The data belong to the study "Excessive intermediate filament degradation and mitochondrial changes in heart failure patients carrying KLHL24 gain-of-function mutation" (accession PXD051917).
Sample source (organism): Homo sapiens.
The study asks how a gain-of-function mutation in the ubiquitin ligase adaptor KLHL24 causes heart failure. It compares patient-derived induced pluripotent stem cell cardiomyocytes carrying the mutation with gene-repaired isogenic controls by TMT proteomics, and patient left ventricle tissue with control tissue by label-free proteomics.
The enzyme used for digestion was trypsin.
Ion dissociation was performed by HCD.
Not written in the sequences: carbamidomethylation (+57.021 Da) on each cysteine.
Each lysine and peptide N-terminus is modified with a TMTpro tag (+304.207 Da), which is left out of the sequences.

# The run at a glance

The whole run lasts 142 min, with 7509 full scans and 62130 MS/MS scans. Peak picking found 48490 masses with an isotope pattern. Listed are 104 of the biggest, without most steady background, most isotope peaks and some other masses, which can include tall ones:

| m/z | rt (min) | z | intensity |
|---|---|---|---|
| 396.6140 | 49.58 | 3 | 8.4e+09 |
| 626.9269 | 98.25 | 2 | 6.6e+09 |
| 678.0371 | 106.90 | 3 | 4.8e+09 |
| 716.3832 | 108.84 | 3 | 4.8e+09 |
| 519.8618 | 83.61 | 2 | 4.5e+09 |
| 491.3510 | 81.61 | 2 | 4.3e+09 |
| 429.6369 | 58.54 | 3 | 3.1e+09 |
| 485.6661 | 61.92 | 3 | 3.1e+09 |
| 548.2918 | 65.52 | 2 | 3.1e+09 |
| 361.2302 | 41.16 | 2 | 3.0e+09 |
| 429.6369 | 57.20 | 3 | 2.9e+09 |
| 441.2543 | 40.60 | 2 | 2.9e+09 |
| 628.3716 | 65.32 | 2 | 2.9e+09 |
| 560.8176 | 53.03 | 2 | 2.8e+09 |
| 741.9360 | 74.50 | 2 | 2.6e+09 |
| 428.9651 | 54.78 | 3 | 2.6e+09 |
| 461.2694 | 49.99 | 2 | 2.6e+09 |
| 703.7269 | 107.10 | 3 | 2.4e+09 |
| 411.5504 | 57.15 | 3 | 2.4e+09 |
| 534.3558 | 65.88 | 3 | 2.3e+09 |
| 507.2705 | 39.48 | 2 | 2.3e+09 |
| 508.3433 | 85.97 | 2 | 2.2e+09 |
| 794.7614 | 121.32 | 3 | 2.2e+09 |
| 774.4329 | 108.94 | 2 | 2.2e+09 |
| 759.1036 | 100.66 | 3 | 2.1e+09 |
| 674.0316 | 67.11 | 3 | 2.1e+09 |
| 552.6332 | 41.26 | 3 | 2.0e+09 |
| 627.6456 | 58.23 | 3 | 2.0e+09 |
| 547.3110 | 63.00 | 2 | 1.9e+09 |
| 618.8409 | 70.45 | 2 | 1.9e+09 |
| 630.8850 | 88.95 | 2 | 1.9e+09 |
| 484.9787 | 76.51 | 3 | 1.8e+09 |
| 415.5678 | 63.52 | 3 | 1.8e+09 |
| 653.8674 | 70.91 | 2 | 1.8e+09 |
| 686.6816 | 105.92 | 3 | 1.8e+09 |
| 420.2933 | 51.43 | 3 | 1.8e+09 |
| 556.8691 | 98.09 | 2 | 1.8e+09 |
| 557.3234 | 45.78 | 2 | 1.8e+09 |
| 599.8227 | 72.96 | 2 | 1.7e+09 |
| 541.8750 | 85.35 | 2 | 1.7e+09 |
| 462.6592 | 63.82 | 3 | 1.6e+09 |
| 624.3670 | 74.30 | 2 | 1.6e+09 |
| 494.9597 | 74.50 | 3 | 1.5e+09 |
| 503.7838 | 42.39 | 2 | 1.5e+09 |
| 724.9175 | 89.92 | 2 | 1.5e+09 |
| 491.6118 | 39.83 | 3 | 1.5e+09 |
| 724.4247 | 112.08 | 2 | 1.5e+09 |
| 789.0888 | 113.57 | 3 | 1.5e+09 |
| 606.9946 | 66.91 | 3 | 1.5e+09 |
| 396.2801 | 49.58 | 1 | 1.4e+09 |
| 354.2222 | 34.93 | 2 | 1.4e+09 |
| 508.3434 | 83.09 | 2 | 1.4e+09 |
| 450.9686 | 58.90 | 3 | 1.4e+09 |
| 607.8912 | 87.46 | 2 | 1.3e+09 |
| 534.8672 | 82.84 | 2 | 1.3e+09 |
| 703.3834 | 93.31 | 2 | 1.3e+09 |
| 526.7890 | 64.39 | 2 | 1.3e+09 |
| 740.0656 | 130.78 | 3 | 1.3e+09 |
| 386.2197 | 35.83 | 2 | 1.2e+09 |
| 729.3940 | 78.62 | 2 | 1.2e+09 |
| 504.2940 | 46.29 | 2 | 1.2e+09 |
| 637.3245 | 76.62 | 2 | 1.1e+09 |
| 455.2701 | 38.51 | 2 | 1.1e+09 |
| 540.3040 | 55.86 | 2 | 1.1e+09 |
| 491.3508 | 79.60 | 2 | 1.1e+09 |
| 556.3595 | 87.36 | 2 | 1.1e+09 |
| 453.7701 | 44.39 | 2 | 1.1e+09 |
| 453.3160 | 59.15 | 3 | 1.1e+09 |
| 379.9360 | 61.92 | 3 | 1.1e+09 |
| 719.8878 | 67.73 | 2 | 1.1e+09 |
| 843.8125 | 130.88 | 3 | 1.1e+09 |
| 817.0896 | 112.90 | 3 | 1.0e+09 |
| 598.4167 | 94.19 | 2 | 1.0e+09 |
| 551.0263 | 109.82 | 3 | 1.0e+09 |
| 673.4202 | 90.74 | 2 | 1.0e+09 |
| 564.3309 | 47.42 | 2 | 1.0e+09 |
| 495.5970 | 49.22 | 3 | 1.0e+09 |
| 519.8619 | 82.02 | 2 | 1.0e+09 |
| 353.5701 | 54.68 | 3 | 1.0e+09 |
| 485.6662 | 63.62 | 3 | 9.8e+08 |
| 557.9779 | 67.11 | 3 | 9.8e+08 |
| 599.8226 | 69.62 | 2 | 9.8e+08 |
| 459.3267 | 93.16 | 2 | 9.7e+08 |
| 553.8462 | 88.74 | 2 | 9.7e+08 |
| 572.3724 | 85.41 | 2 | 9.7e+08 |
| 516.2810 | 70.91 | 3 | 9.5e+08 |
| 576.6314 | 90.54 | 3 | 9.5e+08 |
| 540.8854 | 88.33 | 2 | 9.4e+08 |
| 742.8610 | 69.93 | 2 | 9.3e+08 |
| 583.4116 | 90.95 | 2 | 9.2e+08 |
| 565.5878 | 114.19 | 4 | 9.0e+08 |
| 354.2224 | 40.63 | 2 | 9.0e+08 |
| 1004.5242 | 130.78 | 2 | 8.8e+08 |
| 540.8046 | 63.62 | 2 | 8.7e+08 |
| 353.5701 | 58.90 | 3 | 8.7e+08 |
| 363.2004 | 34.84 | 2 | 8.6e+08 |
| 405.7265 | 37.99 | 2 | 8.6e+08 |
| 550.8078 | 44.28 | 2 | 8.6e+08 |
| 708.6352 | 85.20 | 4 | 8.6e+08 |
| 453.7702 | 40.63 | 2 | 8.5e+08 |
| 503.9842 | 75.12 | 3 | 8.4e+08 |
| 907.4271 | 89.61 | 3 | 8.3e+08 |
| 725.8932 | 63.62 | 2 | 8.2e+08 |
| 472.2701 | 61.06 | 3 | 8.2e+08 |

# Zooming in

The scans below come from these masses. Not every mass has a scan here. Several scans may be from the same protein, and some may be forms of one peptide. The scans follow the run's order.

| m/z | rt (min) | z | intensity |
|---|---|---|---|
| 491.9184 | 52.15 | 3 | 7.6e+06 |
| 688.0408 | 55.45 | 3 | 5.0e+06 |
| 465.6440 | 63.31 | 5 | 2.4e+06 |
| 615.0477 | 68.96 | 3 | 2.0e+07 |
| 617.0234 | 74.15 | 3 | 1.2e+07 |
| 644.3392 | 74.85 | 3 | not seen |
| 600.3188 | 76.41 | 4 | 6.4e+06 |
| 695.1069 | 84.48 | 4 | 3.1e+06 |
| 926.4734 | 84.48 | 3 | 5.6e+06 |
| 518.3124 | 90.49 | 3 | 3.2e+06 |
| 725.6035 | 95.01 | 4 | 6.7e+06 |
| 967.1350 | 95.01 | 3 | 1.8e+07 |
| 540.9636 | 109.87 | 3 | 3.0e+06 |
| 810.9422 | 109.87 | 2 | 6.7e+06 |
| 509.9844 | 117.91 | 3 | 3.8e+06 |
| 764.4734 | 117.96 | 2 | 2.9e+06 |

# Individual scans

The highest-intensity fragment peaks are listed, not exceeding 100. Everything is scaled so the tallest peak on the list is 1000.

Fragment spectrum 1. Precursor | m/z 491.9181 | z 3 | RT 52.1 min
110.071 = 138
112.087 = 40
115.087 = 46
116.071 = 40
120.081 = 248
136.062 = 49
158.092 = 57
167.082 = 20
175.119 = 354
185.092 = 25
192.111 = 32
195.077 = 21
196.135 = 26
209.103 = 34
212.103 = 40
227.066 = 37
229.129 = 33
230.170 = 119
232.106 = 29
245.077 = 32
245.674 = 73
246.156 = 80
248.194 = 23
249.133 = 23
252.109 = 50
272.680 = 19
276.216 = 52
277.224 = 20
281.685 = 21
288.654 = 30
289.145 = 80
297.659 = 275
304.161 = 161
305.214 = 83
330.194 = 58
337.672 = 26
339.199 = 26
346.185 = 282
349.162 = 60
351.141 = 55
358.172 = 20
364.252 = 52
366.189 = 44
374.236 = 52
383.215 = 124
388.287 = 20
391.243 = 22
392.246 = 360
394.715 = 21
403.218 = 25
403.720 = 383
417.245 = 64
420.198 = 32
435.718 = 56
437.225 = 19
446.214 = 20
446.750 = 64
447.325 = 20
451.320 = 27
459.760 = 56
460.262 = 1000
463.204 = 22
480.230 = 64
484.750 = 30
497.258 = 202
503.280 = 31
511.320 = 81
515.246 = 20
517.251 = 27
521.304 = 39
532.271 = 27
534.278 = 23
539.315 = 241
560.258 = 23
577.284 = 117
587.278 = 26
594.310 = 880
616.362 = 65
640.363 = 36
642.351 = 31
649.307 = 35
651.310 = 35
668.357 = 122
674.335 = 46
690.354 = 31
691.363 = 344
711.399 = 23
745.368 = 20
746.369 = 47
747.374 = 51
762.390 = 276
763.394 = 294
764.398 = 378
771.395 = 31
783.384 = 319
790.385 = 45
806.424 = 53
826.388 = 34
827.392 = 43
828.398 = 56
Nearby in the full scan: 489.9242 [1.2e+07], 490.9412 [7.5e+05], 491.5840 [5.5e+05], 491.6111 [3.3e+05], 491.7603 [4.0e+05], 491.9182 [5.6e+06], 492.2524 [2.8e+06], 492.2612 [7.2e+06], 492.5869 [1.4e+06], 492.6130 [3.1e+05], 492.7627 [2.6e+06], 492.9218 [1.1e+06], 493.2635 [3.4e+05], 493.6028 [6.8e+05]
Interpreted peaks: y(1) +R at 175.12; y(2) +A at 246.16; y(3) +H at 383.22; y(3)++ at 192.11; y(4) +N at 497.26; y(4)++ at 249.13; y(5) +P at 594.31; y(5)++ at 297.66; y(6) +P at 691.36; y(6)++ at 346.19; b(1) +S at 392.25; b(2) +F at 539.32; b(3) +E at 668.36; b(4) +D at 783.38; y(1)-NH3 at 158.09; y(2)-NH3 at 229.13; y(3)-NH3 at 366.19; y(4)-NH3 at 480.23; y(5)-NH3 at 577.28; y(5)-NH3++ at 289.15; y(6)-NH3 at 674.34; y(6)-NH3++ at 337.67; b(2)-H2O at 521.30; a(1) at 364.25; a(2) at 511.32; a(3) at 640.36; int(HA) at 209.10; int(PN) at 212.10; int(ED-H2O) at 227.07; int(ED) at 245.08; int(NH) at 252.11; int(PNH) at 349.16; int(PNHA) at 420.20; int(PPNH) at 446.21; int(PPNHA) at 517.25; imm(H) at 110.07; imm(R-NH3) at 112.09; imm(F) at 120.08; cleaved tag at 305.21
Top candidate: SFEDPPNHAR (99%)
Protein: DNA (cytosine-5)-methyltransferase 1 (DNMT1, P26358)

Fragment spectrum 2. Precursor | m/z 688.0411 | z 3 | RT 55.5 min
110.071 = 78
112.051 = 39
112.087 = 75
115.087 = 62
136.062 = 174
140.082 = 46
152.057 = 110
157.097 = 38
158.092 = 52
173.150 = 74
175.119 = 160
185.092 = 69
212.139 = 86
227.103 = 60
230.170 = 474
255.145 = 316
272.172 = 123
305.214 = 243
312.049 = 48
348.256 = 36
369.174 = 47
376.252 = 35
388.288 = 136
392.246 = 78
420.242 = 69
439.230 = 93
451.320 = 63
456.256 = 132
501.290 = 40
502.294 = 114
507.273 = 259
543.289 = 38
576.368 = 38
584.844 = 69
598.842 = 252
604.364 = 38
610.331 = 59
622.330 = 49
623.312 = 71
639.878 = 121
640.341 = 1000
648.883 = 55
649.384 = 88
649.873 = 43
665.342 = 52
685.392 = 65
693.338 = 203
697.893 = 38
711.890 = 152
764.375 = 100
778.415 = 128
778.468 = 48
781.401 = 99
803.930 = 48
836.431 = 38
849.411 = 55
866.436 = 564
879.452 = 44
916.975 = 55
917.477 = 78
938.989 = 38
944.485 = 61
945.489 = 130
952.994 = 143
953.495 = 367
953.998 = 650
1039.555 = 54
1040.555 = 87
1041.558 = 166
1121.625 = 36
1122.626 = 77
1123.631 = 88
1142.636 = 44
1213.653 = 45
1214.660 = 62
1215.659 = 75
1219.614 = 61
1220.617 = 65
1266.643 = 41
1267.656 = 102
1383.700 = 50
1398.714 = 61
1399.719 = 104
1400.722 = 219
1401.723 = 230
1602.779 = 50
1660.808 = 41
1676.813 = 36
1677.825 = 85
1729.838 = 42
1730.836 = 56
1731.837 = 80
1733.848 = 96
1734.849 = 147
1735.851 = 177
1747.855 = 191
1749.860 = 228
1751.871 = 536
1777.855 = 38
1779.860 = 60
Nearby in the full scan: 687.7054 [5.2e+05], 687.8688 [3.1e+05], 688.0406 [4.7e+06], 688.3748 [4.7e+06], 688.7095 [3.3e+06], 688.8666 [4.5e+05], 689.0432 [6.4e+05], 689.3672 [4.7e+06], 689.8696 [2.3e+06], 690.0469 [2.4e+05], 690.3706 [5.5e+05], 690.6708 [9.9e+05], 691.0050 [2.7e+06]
Interpreted peaks: y(1) +R at 175.12; y(2) +P at 272.17; y(4) +PS at 456.26; y(5) +S at 543.29; y(6) +P at 640.34; y(8) +PE at 866.44; y(9)++ +K at 649.87; y(10)++ +A at 685.39; b(1) +S at 392.25; b(2) +D at 507.27; b(4) +GE at 693.34; b(5) +A at 764.38; b(6)++ +K at 598.84; b(8)++ +PE at 711.89; b(10)++ +PS at 803.93; y(1)-NH3 at 158.09; y(2)-NH3 at 255.15; y(4)-NH3 at 439.23; y(6)-H2O at 622.33; y(6)-NH3 at 623.31; y(8)-NH3 at 849.41; a(4) at 665.34; int(PSPS) at 369.17; imm(R-NH3) at 112.09; cleaved tag at 305.21
Top candidate: SDGEAKPEPSPSPR (99%)
Protein: DNA (cytosine-5)-methyltransferase 1 (DNMT1, P26358)

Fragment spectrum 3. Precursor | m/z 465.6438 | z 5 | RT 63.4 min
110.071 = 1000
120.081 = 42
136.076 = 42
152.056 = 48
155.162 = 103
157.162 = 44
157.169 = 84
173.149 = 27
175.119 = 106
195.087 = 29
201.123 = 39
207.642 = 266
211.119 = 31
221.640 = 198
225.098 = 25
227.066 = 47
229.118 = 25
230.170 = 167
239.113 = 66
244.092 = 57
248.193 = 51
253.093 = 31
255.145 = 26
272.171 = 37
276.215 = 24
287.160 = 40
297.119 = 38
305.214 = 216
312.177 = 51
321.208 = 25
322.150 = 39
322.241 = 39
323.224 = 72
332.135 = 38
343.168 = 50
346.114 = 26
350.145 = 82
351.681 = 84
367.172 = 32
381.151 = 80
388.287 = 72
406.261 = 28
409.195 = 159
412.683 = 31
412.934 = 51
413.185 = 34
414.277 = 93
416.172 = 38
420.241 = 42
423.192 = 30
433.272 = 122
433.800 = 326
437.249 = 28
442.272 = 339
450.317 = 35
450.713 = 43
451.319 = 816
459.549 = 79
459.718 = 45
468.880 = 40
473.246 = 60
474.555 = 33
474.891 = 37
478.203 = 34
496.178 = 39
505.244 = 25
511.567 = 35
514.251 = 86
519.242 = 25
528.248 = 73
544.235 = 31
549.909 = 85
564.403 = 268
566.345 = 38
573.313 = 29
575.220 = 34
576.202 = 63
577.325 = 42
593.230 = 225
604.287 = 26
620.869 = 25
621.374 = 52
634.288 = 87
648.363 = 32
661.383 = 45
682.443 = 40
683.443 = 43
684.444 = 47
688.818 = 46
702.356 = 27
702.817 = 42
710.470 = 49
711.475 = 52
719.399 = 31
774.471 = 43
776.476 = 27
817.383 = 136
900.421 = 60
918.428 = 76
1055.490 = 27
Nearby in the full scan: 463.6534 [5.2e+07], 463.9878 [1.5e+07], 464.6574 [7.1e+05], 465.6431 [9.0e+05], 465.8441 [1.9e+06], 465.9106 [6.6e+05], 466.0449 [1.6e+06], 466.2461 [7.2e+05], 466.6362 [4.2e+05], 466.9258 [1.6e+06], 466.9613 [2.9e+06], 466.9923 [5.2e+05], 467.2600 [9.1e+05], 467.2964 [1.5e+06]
Interpreted peaks: y(1) +K at 451.32; y(2) +L at 564.40; b(1) +H at 442.27; b(1)++ at 221.64; b(2) +M at 573.31; b(2)++ at 287.16; b(3) +E at 702.36; b(3)++ at 351.68; b(4) +D at 817.38; b(4)++ at 409.20; b(5) +T at 918.43; b(5)++ at 459.72; b(6) +H at 1055.49; b(6)++ at 528.25; b(8)++ +PD at 634.29; b(8)+++ at 423.19; b(9)++ +H at 702.82; b(9)+++ at 468.88; b(10)+++ +Q at 511.57; b(11)+++ +D at 549.91; b(5)-H2O at 900.42; b(5)-H2O++ at 450.71; b(6)-H2O++ at 519.24; a(1) at 414.28; int(DI-CO) at 201.12; int(TH-CO) at 211.12; int(DH-CO) at 225.10; int(DI) at 229.12; int(TH) at 239.11; int(QD) at 244.09; int(DH) at 253.09; int(HPD) at 350.15; int(DHQ) at 381.15; int(PDHQ) at 478.20; int(DHQD) at 496.18; int(PDHQD) at 593.23; imm(H) at 110.07; cleaved tag at 305.21
Top candidate: HMEDTHPDHQDILK (99%)
Protein: Rho guanine nucleotide exchange factor 6 (ARHGEF6, Q15052)

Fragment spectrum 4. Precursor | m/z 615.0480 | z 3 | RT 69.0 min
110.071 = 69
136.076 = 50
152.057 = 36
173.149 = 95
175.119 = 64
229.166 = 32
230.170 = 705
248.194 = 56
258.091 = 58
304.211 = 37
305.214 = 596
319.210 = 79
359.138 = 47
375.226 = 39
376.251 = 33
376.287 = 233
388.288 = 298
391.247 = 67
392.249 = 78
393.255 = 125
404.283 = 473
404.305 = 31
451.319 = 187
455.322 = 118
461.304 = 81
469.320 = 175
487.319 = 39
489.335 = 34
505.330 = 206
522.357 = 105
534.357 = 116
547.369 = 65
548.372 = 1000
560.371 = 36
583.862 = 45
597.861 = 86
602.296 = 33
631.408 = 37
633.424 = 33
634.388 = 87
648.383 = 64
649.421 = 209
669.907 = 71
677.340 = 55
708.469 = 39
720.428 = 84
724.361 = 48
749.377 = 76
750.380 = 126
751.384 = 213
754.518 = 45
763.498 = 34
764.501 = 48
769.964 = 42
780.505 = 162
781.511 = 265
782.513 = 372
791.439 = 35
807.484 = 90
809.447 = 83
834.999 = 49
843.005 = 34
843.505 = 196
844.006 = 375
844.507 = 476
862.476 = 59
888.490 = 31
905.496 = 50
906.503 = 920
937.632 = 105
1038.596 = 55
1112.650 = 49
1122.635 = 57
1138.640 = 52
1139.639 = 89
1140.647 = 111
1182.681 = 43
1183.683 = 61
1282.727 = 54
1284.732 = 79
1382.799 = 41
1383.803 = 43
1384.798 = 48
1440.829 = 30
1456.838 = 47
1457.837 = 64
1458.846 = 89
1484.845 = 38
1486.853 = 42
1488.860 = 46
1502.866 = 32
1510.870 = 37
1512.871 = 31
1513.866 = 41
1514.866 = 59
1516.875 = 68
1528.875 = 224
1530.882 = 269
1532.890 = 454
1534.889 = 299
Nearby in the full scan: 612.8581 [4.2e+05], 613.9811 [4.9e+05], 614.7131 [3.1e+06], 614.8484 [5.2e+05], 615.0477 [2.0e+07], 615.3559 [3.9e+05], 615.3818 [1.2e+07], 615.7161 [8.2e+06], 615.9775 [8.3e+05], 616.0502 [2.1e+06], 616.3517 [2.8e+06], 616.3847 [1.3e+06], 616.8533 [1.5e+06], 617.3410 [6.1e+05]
Interpreted peaks: y(1) +K at 451.32; y(2) +P at 548.37; y(3) +T at 649.42; y(4) +C at 809.45; y(5) +P at 906.50; y(6)++ +K at 669.91; y(7)++ +T at 720.43; b(1) +V at 404.28; b(2) +T at 505.33; b(3) +K at 937.63; b(3)++ at 469.32; b(5)++ +PC at 597.86; b(6)++ +T at 648.38; y(3)-H2O at 631.41; y(4)-H2O at 791.44; y(5)-H2O at 888.49; b(2)-H2O at 487.32; a(1) at 376.29; int(PCT) at 359.14; cleaved tag at 305.21
Top candidate: VTKPCTPK (99%)
Protein: Midkine (MDK, P21741)

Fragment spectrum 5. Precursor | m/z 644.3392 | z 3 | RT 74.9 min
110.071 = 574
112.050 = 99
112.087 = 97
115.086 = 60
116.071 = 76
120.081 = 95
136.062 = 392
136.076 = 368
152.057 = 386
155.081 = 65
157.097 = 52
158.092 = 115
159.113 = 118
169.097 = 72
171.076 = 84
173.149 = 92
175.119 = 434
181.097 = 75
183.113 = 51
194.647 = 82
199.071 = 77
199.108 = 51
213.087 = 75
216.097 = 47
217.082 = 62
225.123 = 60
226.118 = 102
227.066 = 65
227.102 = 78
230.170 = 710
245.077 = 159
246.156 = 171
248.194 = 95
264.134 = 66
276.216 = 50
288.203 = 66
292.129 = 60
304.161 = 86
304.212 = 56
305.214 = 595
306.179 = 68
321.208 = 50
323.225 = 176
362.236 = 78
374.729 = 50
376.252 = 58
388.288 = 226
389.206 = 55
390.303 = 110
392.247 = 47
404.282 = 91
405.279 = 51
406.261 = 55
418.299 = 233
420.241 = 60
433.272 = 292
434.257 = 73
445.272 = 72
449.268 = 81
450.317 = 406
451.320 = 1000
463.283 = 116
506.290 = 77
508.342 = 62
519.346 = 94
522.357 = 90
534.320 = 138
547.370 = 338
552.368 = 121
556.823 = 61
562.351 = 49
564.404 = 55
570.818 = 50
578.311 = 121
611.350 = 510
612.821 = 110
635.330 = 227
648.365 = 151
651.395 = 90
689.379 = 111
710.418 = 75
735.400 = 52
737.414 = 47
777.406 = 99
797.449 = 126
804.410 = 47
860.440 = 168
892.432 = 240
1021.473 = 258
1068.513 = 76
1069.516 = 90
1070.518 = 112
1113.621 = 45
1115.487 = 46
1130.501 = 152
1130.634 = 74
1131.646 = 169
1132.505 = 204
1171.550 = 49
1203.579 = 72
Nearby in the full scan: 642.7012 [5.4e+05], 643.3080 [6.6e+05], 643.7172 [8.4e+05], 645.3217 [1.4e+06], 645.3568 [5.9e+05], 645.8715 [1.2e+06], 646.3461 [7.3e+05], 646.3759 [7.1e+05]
Interpreted peaks: y(1) +K at 451.32; y(2) +C at 611.35; y(2)++ at 306.18; y(3) +V at 710.42; y(4) +S at 797.45; b(1) +Q at 433.27; b(2) +T at 534.32; b(3) +N at 648.37; b(4) +E at 777.41; b(5) +D at 892.43; b(6) +E at 1021.47; b(8)-H2O at 1203.58; a(1) at 405.28; cleaved tag at 305.21
Top candidate: QTNEDELSVCK (99%)
Protein: Rho guanine nucleotide exchange factor 6 (ARHGEF6, Q15052)

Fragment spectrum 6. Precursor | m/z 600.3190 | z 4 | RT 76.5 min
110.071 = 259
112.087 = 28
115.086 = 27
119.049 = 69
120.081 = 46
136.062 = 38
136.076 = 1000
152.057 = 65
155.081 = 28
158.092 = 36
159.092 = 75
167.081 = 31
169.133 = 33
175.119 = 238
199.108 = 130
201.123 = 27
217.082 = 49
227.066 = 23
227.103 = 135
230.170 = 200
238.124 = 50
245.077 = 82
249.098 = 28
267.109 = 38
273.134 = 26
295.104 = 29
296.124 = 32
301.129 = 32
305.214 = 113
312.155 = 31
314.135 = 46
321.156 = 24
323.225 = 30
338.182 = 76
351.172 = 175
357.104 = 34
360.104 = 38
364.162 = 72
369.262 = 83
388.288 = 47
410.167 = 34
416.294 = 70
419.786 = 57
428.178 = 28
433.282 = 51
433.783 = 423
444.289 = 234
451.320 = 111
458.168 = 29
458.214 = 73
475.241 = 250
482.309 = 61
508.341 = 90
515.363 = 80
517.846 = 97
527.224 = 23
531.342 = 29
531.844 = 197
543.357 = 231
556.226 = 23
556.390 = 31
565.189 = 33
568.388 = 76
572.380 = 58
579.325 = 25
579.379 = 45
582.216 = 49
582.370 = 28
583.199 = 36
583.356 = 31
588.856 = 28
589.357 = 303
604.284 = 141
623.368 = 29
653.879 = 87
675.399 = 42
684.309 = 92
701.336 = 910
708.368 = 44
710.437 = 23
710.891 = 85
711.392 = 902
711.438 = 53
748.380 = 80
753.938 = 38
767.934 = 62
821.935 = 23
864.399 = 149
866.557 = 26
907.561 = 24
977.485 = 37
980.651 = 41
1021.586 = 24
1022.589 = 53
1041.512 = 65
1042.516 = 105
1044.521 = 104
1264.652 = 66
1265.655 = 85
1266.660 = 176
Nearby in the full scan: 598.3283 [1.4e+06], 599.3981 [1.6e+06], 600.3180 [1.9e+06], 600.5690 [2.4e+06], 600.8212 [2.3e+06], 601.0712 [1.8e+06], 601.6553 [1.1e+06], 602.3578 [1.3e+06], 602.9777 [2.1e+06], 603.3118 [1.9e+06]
Interpreted peaks: y(1) +R at 175.12; y(2) +Y at 338.18; y(3) +H at 475.24; y(3)++ at 238.12; y(4) +E at 604.28; y(5) +P at 701.34; y(5)++ at 351.17; y(6) +Y at 864.40; y(7) +L at 977.49; b(1)++ +K at 369.26; b(2) +E at 866.56; b(2)++ at 433.78; b(3)++ +P at 482.31; b(4)++ +V at 531.84; b(5)++ +D at 589.36; b(6)++ +E at 653.88; b(7)++ +D at 711.39; b(8)++ +L at 767.93; y(1)-NH3 at 158.09; y(2)-NH3 at 321.16; y(3)-NH3 at 458.21; y(5)-NH3 at 684.31; int(EP-CO) at 199.11; int(DE-CO) at 217.08; int(DE-H2O) at 227.07; int(EP) at 227.10; int(DE) at 245.08; int(EH-H2O) at 249.10; int(EH) at 267.11; int(HY-CO) at 273.13; int(HY) at 301.13; int(PVD) at 312.16; int(DED) at 360.10; int(PEH) at 364.16; int(YPEH) at 527.22; int(PVDED) at 556.23; imm(H) at 110.07; imm(R-NH3) at 112.09; imm(Y) at 136.08; cleaved tag at 305.21
Top candidate: KEPVDEDLYPEHYR (99%)
Protein: DNA (cytosine-5)-methyltransferase 1 (DNMT1, P26358)

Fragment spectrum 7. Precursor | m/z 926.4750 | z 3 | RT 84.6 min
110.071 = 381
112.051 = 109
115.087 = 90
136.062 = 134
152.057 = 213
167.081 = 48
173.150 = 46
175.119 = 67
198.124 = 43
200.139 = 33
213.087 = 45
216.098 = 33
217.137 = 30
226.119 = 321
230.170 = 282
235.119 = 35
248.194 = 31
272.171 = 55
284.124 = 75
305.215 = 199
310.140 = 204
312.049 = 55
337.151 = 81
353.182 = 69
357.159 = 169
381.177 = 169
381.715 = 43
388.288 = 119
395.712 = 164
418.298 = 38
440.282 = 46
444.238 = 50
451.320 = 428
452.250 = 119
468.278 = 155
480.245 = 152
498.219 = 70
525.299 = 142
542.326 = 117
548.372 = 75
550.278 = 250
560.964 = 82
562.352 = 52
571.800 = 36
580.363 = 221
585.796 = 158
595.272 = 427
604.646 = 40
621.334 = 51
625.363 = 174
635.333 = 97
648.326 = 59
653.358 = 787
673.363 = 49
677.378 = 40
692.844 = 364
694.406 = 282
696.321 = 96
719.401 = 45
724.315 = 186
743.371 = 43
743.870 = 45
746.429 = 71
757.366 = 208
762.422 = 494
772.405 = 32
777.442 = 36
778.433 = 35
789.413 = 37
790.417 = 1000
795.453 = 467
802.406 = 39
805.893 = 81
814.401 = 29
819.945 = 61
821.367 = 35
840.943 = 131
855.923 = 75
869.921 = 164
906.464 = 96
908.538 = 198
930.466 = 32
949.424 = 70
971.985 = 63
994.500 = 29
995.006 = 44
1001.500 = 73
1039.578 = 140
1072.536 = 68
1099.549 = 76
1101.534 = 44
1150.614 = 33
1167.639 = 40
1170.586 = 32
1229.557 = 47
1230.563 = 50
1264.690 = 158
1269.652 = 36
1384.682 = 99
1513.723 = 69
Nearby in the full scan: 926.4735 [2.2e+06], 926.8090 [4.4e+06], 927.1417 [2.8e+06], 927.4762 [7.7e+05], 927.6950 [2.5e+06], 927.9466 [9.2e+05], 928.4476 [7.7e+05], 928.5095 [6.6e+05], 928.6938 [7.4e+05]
Interpreted peaks: y(1) +K at 451.32; y(2) +E at 580.36; y(3) +N at 694.41; y(4) +T at 795.45; y(5) +L at 908.54; y(6) +M at 1039.58; y(7) +Q at 1167.64; y(8) +P at 1264.69; y(15)++ at 994.50; b(1) +Y at 468.28; b(2) +G at 525.30; b(3) +Q at 653.36; b(4) +H at 790.42; b(4)++ at 395.71; b(5)++ +P at 444.24; b(7) +PD at 1099.55; b(7)++ at 550.28; b(8) +A at 1170.59; b(8)++ at 585.80; b(9) +V at 1269.65; b(9)++ at 635.33; b(10) +D at 1384.68; b(10)++ at 692.84; b(11) +E at 1513.72; b(11)++ at 757.37; b(12)++ +P at 805.89; b(13)++ +Q at 869.92; y(2)-H2O at 562.35; y(3)-NH3 at 677.38; y(4)-H2O at 777.44; y(4)-NH3 at 778.43; y(7)-NH3 at 1150.61; b(4)-H2O at 772.41; a(1) at 440.28; a(3) at 625.36; a(4) at 762.42; int(PQ-CO) at 198.12; int(PD) at 213.09; int(TN) at 216.10; int(PQ) at 226.12; int(HP) at 235.12; int(PDA) at 284.12; int(PPD) at 310.14; int(PQM) at 357.16; int(PPDA) at 381.18; int(PPDAV) at 480.25; int(PDAVD) at 498.22; int(PPDAVD) at 595.27; imm(H) at 110.07; cleaved tag at 305.22; y(15)++ isotope at 995.01
Top candidate: YGQHPPDAVDEPQMLTNEK (99%)
Protein: DNA (cytosine-5)-methyltransferase 1 (DNMT1, P26358)

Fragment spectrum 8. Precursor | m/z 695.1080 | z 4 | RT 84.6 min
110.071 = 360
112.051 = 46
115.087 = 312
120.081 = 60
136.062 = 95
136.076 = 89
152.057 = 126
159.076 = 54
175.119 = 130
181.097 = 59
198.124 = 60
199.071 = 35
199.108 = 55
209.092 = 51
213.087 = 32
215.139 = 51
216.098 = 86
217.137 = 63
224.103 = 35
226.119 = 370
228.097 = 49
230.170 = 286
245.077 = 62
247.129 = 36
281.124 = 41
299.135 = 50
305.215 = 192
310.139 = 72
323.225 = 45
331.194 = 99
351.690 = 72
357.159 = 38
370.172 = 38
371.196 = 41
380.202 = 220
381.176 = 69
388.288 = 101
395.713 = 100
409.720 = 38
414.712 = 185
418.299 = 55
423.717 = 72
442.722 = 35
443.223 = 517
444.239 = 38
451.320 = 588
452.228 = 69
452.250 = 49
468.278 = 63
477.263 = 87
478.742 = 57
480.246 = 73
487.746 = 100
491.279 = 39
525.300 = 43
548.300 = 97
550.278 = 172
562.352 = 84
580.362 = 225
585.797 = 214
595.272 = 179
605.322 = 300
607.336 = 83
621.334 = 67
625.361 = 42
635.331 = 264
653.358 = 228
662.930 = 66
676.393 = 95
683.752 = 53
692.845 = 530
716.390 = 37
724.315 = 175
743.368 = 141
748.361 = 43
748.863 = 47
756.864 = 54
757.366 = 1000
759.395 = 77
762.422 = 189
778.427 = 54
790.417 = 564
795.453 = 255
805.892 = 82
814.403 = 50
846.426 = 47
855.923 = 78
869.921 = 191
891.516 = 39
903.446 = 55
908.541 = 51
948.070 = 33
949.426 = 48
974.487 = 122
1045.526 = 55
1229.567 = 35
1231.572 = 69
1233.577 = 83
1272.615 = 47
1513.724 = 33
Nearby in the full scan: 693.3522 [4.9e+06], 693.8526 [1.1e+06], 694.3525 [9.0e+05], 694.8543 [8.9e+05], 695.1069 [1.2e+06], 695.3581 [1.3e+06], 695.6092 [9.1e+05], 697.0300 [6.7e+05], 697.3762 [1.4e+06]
Same neutral mass as scan 7, in a different charge state and at about the same time. The peaks in common include scan 7's b(11), b(11)++, b(12)++, b(13)++, y(1), y(2), y(4) and y(5).
Interpreted peaks: y(1) +K at 451.32; y(2) +E at 580.36; y(4) +TN at 795.45; y(5) +L at 908.54; b(1) +Y at 468.28; b(2) +G at 525.30; b(3) +Q at 653.36; b(4) +H at 790.42; b(4)++ at 395.71; b(5)++ +P at 444.24; b(7)++ +PD at 550.28; b(8)++ +A at 585.80; b(9)++ +V at 635.33; b(10)++ +D at 692.85; b(11) +E at 1513.72; b(11)++ at 757.37; b(12)++ +P at 805.89; b(13)++ +Q at 869.92; y(2)-H2O at 562.35; y(3)-H2O at 676.39; y(4)-NH3 at 778.43; y(5)-NH3 at 891.52; b(11)-H2O++ at 748.36; a(3) at 625.36; a(4) at 762.42; int(PQ-CO) at 198.12; int(PD) at 213.09; int(LT) at 215.14; int(TN) at 216.10; int(PQ) at 226.12; int(DE) at 245.08; int(PPD) at 310.14; int(PQM) at 357.16; int(PPDA) at 381.18; int(PPDAV) at 480.25; int(PPDAVD) at 595.27; imm(H) at 110.07; imm(Y) at 136.08; cleaved tag at 305.22; b(11)-H2O++ isotope at 748.86
Top candidate: YGQHPPDAVDEPQMLTNEK (99%)
Protein: DNA (cytosine-5)-methyltransferase 1 (DNMT1, P26358)

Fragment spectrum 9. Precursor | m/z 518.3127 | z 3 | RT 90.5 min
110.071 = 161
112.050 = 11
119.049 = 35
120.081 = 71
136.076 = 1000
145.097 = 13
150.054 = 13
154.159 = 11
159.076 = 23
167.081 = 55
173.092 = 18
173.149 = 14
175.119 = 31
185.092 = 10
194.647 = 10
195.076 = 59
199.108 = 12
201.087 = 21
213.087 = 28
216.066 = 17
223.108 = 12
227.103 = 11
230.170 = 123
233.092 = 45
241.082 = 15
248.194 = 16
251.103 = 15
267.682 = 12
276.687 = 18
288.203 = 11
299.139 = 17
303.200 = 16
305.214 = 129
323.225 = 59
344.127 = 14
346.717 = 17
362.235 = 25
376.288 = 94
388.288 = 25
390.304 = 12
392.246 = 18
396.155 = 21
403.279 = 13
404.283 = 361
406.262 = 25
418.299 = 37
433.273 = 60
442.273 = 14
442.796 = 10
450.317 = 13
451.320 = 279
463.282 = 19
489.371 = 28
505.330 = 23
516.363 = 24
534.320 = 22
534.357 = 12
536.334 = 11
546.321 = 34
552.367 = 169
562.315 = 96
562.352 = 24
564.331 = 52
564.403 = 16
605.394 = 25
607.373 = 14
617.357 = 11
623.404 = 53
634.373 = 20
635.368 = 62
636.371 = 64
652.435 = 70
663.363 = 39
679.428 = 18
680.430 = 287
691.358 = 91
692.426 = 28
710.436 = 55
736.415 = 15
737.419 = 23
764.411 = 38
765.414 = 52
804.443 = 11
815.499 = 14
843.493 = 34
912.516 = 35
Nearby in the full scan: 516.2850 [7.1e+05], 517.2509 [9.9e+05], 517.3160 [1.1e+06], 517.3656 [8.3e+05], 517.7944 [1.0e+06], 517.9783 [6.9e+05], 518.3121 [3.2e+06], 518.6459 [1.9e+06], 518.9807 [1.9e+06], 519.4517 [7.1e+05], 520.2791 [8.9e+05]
Interpreted peaks: y(1) +K at 451.32; y(2) +T at 552.37; y(2)++ at 276.69; y(3) +A at 623.40; y(4) +S at 710.44; b(1) +V at 404.28; b(3) +LY at 680.43; b(4) +Y at 843.49; y(2)-H2O at 534.36; y(2)-H2O++ at 267.68; y(3)-H2O at 605.39; y(3)-H2O++ at 303.20; y(4)-H2O at 692.43; y(4)-H2O++ at 346.72; b(5)-H2O at 912.52; a(1) at 376.29; a(2) at 489.37; a(3) at 652.44; a(4) at 815.50; int(AT-CO) at 145.10; int(SA) at 159.08; int(AT) at 173.09; int(YS-CO) at 223.11; int(YS-H2O) at 233.09; int(YS) at 251.10; imm(Y) at 136.08; cleaved tag at 305.21
Top candidate: VLYYSATK (99%)
Protein: DNA (cytosine-5)-methyltransferase 1 (DNMT1, P26358)

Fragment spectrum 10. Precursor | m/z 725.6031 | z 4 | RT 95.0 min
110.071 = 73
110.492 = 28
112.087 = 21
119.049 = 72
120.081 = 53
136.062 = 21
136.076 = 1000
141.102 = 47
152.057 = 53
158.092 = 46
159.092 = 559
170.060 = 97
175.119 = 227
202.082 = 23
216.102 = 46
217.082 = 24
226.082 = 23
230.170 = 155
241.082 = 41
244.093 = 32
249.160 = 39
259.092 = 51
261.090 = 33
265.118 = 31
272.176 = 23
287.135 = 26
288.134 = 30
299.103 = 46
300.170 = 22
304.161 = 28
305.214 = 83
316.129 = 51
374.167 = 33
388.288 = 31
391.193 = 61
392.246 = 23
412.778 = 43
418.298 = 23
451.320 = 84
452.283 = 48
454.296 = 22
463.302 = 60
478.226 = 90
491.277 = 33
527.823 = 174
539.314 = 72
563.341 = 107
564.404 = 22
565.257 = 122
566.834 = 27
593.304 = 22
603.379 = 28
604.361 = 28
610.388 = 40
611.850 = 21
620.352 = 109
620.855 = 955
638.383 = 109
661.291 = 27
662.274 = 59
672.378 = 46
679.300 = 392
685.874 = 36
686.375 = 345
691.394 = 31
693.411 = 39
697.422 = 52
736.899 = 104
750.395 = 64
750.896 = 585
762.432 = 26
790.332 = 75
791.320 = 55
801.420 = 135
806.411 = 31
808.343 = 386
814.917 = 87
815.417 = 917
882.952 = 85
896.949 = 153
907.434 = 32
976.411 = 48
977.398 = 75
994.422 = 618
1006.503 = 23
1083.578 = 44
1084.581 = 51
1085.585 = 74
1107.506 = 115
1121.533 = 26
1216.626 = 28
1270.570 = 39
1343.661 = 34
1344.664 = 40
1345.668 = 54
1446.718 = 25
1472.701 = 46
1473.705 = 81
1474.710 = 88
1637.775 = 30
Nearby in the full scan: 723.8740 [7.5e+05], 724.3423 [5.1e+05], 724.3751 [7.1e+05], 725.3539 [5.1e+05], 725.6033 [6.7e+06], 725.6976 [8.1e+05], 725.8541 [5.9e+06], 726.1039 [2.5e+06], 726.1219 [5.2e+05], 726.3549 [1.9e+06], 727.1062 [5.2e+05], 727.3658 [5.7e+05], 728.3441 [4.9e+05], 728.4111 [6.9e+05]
Interpreted peaks: y(1) +R at 175.12; y(2) +E at 304.16; y(3) +S at 391.19; y(4) +S at 478.23; y(5) +S at 565.26; y(6) +N at 679.30; y(7) +E at 808.34; y(8) +W at 994.42; y(9) +I at 1107.51; y(10) +Y at 1270.57; b(1) +S at 392.25; b(2)++ +K at 412.78; b(3)++ +T at 463.30; b(4)++ +E at 527.82; b(5)++ +A at 563.34; b(6)++ +D at 620.86; b(7)++ +M at 686.38; b(8)++ +E at 750.90; b(9)++ +E at 815.42; b(10)++ +Y at 896.95; y(1)-NH3 at 158.09; y(2)-NH3 at 287.14; y(3)-NH3 at 374.17; y(6)-H2O at 661.29; y(6)-NH3 at 662.27; y(7)-H2O at 790.33; y(7)-NH3 at 791.32; y(8)-H2O at 976.41; y(8)-NH3 at 977.40; b(3)-H2O++ at 454.30; b(6)-H2O++ at 611.85; b(9)-H2O++ at 806.41; int(NS) at 202.08; int(SE) at 217.08; int(EN-H2O) at 226.08; int(EE-H2O) at 241.08; int(EN) at 244.09; int(EE) at 259.09; int(ME) at 261.09; int(IW-CO) at 272.18; int(WE-CO) at 288.13; int(IW) at 300.17; int(WE) at 316.13; imm(R-NH3) at 112.09; imm(Y) at 136.08; imm(W) at 159.09; cleaved tag at 305.21
Top candidate: SKTEADMEEYIWENSSSER (99%)
Protein: Small ribosomal subunit protein mS35 (MRPS35, P82673)

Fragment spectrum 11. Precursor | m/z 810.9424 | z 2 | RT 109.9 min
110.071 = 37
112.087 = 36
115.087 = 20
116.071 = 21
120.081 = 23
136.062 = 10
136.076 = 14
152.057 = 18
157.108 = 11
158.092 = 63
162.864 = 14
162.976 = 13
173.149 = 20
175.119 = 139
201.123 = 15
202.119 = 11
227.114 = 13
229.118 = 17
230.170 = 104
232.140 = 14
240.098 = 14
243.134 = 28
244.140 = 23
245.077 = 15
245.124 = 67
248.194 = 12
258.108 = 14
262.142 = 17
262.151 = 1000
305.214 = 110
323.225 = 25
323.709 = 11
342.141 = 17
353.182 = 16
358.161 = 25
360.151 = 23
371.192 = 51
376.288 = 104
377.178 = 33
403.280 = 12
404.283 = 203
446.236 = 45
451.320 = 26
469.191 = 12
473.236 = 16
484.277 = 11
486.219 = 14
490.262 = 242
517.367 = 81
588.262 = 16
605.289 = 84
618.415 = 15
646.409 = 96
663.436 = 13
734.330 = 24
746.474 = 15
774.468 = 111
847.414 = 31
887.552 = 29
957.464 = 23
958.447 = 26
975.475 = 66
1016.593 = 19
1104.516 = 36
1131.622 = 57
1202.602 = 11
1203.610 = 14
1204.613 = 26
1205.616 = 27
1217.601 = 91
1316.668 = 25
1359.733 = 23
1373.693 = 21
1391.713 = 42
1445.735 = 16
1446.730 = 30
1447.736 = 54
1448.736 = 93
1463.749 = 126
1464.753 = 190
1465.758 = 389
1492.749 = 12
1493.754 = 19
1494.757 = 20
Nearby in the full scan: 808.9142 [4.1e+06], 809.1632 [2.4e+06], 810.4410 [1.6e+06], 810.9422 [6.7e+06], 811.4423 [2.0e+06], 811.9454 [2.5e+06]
Interpreted peaks: y(1) +R at 175.12; y(2) +S at 262.15; y(3) +D at 377.18; y(4) +L at 490.26; y(5) +D at 605.29; y(6) +E at 734.33; y(7) +L at 847.41; y(8) +Q at 975.48; y(9) +E at 1104.52; y(10) +L at 1217.60; b(1) +V at 404.28; b(2) +L at 517.37; b(3) +E at 646.41; b(4) +Q at 774.47; b(5) +L at 887.55; b(6) +E at 1016.59; b(7) +D at 1131.62; b(9) +LD at 1359.73; y(1)-H2O at 157.11; y(1)-NH3 at 158.09; y(2)-H2O at 244.14; y(2)-NH3 at 245.12; y(3)-NH3 at 360.15; y(4)-NH3 at 473.24; y(5)-NH3 at 588.26; y(8)-H2O at 957.46; y(8)-NH3 at 958.45; a(1) at 376.29; a(3) at 618.42; a(4) at 746.47; int(DL-CO) at 201.12; int(DL) at 229.12; int(EQ-H2O) at 240.10; int(LE) at 243.13; int(ED) at 245.08; int(EQ) at 258.11; int(LEQ-H2O) at 353.18; int(LED) at 358.16; int(LEQ) at 371.19; int(LEQL) at 484.28; int(QLED) at 486.22; imm(R-NH3) at 112.09; cleaved tag at 305.21
Top candidate: VLEQLEDLDSR (99%)
Protein: DNA (cytosine-5)-methyltransferase 1 (DNMT1, P26358)

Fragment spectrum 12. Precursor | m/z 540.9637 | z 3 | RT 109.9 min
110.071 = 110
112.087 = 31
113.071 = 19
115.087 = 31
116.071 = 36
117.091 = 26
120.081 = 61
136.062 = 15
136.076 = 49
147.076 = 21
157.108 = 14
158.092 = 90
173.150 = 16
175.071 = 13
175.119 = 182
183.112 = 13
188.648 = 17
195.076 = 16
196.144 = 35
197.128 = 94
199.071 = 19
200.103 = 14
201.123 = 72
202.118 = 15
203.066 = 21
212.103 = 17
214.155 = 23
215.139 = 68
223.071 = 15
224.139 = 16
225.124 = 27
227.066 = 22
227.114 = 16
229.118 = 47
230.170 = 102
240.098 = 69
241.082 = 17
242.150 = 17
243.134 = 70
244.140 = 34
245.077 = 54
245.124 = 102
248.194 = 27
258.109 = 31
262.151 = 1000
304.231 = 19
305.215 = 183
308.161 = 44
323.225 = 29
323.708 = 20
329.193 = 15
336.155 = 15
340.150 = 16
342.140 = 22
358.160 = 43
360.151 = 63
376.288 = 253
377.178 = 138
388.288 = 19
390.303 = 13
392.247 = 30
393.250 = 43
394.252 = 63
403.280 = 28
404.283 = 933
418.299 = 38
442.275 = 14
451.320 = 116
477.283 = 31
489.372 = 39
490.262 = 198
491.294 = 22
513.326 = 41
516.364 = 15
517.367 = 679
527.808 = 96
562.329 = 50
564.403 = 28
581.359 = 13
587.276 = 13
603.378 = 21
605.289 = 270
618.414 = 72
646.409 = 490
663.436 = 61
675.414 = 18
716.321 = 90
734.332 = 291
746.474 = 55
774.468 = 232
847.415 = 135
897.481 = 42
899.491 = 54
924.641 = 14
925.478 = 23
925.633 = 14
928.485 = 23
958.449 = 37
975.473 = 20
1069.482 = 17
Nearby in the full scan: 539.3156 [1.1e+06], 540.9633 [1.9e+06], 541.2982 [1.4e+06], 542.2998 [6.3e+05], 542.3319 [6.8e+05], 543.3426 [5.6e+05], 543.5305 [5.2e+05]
The same neutral mass as scan 11, in a different charge state and at about the same time. Shared peaks include scan 11's y(1), y(2), y(3), y(4), y(5), y(6), y(7) and y(8).
Interpreted peaks: y(1) +R at 175.12; y(2) +S at 262.15; y(3) +D at 377.18; y(4) +L at 490.26; y(5) +D at 605.29; y(6) +E at 734.33; y(7) +L at 847.42; y(8) +Q at 975.47; b(1) +V at 404.28; b(2) +L at 517.37; b(3) +E at 646.41; b(4) +Q at 774.47; y(1)-H2O at 157.11; y(1)-NH3 at 158.09; y(2)-H2O at 244.14; y(2)-NH3 at 245.12; y(3)-NH3 at 360.15; y(5)-H2O at 587.28; y(6)-H2O at 716.32; y(8)-NH3 at 958.45; a(1) at 376.29; a(2) at 489.37; a(3) at 618.41; a(4) at 746.47; int(DS-CO) at 175.07; int(DL-CO) at 201.12; int(DS) at 203.07; int(QL-CO) at 214.16; int(LE-CO) at 215.14; int(LE-H2O) at 225.12; int(ED-H2O) at 227.07; int(DL) at 229.12; int(EQ-H2O) at 240.10; int(QL) at 242.15; int(LE) at 243.13; int(ED) at 245.08; int(EQ) at 258.11; int(LED-H2O) at 340.15; int(LED) at 358.16; imm(R-NH3) at 112.09; cleaved tag at 305.22
Top candidate: VLEQLEDLDSR (99%)
Protein: DNA (cytosine-5)-methyltransferase 1 (DNMT1, P26358)

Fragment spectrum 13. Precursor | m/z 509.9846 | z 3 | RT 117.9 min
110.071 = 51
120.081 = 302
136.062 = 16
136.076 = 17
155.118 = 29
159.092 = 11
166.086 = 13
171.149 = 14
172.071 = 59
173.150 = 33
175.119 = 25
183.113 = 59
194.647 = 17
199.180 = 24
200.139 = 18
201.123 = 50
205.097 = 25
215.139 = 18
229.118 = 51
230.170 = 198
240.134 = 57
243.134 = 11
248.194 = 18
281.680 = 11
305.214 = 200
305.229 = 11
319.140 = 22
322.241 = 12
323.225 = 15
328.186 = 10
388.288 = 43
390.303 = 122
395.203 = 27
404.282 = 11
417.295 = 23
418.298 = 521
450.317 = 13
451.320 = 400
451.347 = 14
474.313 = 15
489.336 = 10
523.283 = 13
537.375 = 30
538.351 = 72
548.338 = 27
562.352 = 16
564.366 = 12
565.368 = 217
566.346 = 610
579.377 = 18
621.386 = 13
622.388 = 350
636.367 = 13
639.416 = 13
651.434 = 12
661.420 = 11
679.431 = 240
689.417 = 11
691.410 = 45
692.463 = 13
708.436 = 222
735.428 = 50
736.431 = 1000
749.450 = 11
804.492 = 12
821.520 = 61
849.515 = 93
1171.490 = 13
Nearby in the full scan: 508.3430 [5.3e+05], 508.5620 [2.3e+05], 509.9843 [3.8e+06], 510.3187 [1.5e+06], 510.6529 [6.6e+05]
Interpreted peaks: y(1) +K at 451.32; y(2) +D at 566.35; y(3) +L at 679.43; b(1) +L at 418.30; b(2) +F at 565.37; b(3) +G at 622.39; b(4) +N at 736.43; b(5) +I at 849.52; y(2)-H2O at 548.34; y(3)-H2O at 661.42; a(1) at 390.30; a(2) at 537.38; a(4) at 708.44; a(5) at 821.52; int(GN) at 172.07; int(LD-CO) at 201.12; int(FG) at 205.10; int(LD) at 229.12; int(FGN) at 319.14; imm(F) at 120.08; cleaved tag at 305.21
Top candidate: LFGNILDK (99%)
Protein: DNA (cytosine-5)-methyltransferase 1 (DNMT1, P26358)

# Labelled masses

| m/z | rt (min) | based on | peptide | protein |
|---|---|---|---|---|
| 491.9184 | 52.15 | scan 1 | SFEDPPNHAR | DNMT1 |
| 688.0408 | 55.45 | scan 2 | SDGEAKPEPSPSPR | DNMT1 |
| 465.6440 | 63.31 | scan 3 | HMEDTHPDHQDILK | ARHGEF6 |
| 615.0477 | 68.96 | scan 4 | VTKPCTPK | MDK |
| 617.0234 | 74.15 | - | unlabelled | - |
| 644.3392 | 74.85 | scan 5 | QTNEDELSVCK | ARHGEF6 |
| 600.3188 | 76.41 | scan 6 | KEPVDEDLYPEHYR | DNMT1 |
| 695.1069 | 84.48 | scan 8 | YGQHPPDAVDEPQMLTNEK | DNMT1 |
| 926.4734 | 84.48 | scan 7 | YGQHPPDAVDEPQMLTNEK | DNMT1 |
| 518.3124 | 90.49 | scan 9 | VLYYSATK | DNMT1 |
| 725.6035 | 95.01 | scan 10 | SKTEADMEEYIWENSSSER | MRPS35 |
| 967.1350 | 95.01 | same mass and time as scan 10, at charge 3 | SKTEADMEEYIWENSSSER | MRPS35 |
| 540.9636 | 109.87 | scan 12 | VLEQLEDLDSR | DNMT1 |
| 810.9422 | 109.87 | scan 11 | VLEQLEDLDSR | DNMT1 |
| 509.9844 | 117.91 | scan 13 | LFGNILDK | DNMT1 |
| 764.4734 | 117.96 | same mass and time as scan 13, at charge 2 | LFGNILDK | DNMT1 |

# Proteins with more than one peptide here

- Scans 1, 2, 6, 7, 8, 9, 11, 12 and 13: 7 peptides of DNA (cytosine-5)-methyltransferase 1 (DNMT1, P26358). These scans cover residues 143-156, 367-385, 910-928, 961-974, 1095-1104 and 1565-1572 of its 1616 residues.
- Scans 3 and 5: 2 peptides of Rho guanine nucleotide exchange factor 6 (ARHGEF6, Q15052). These scans cover residues 173-183 and 393-406 of its 776 residues.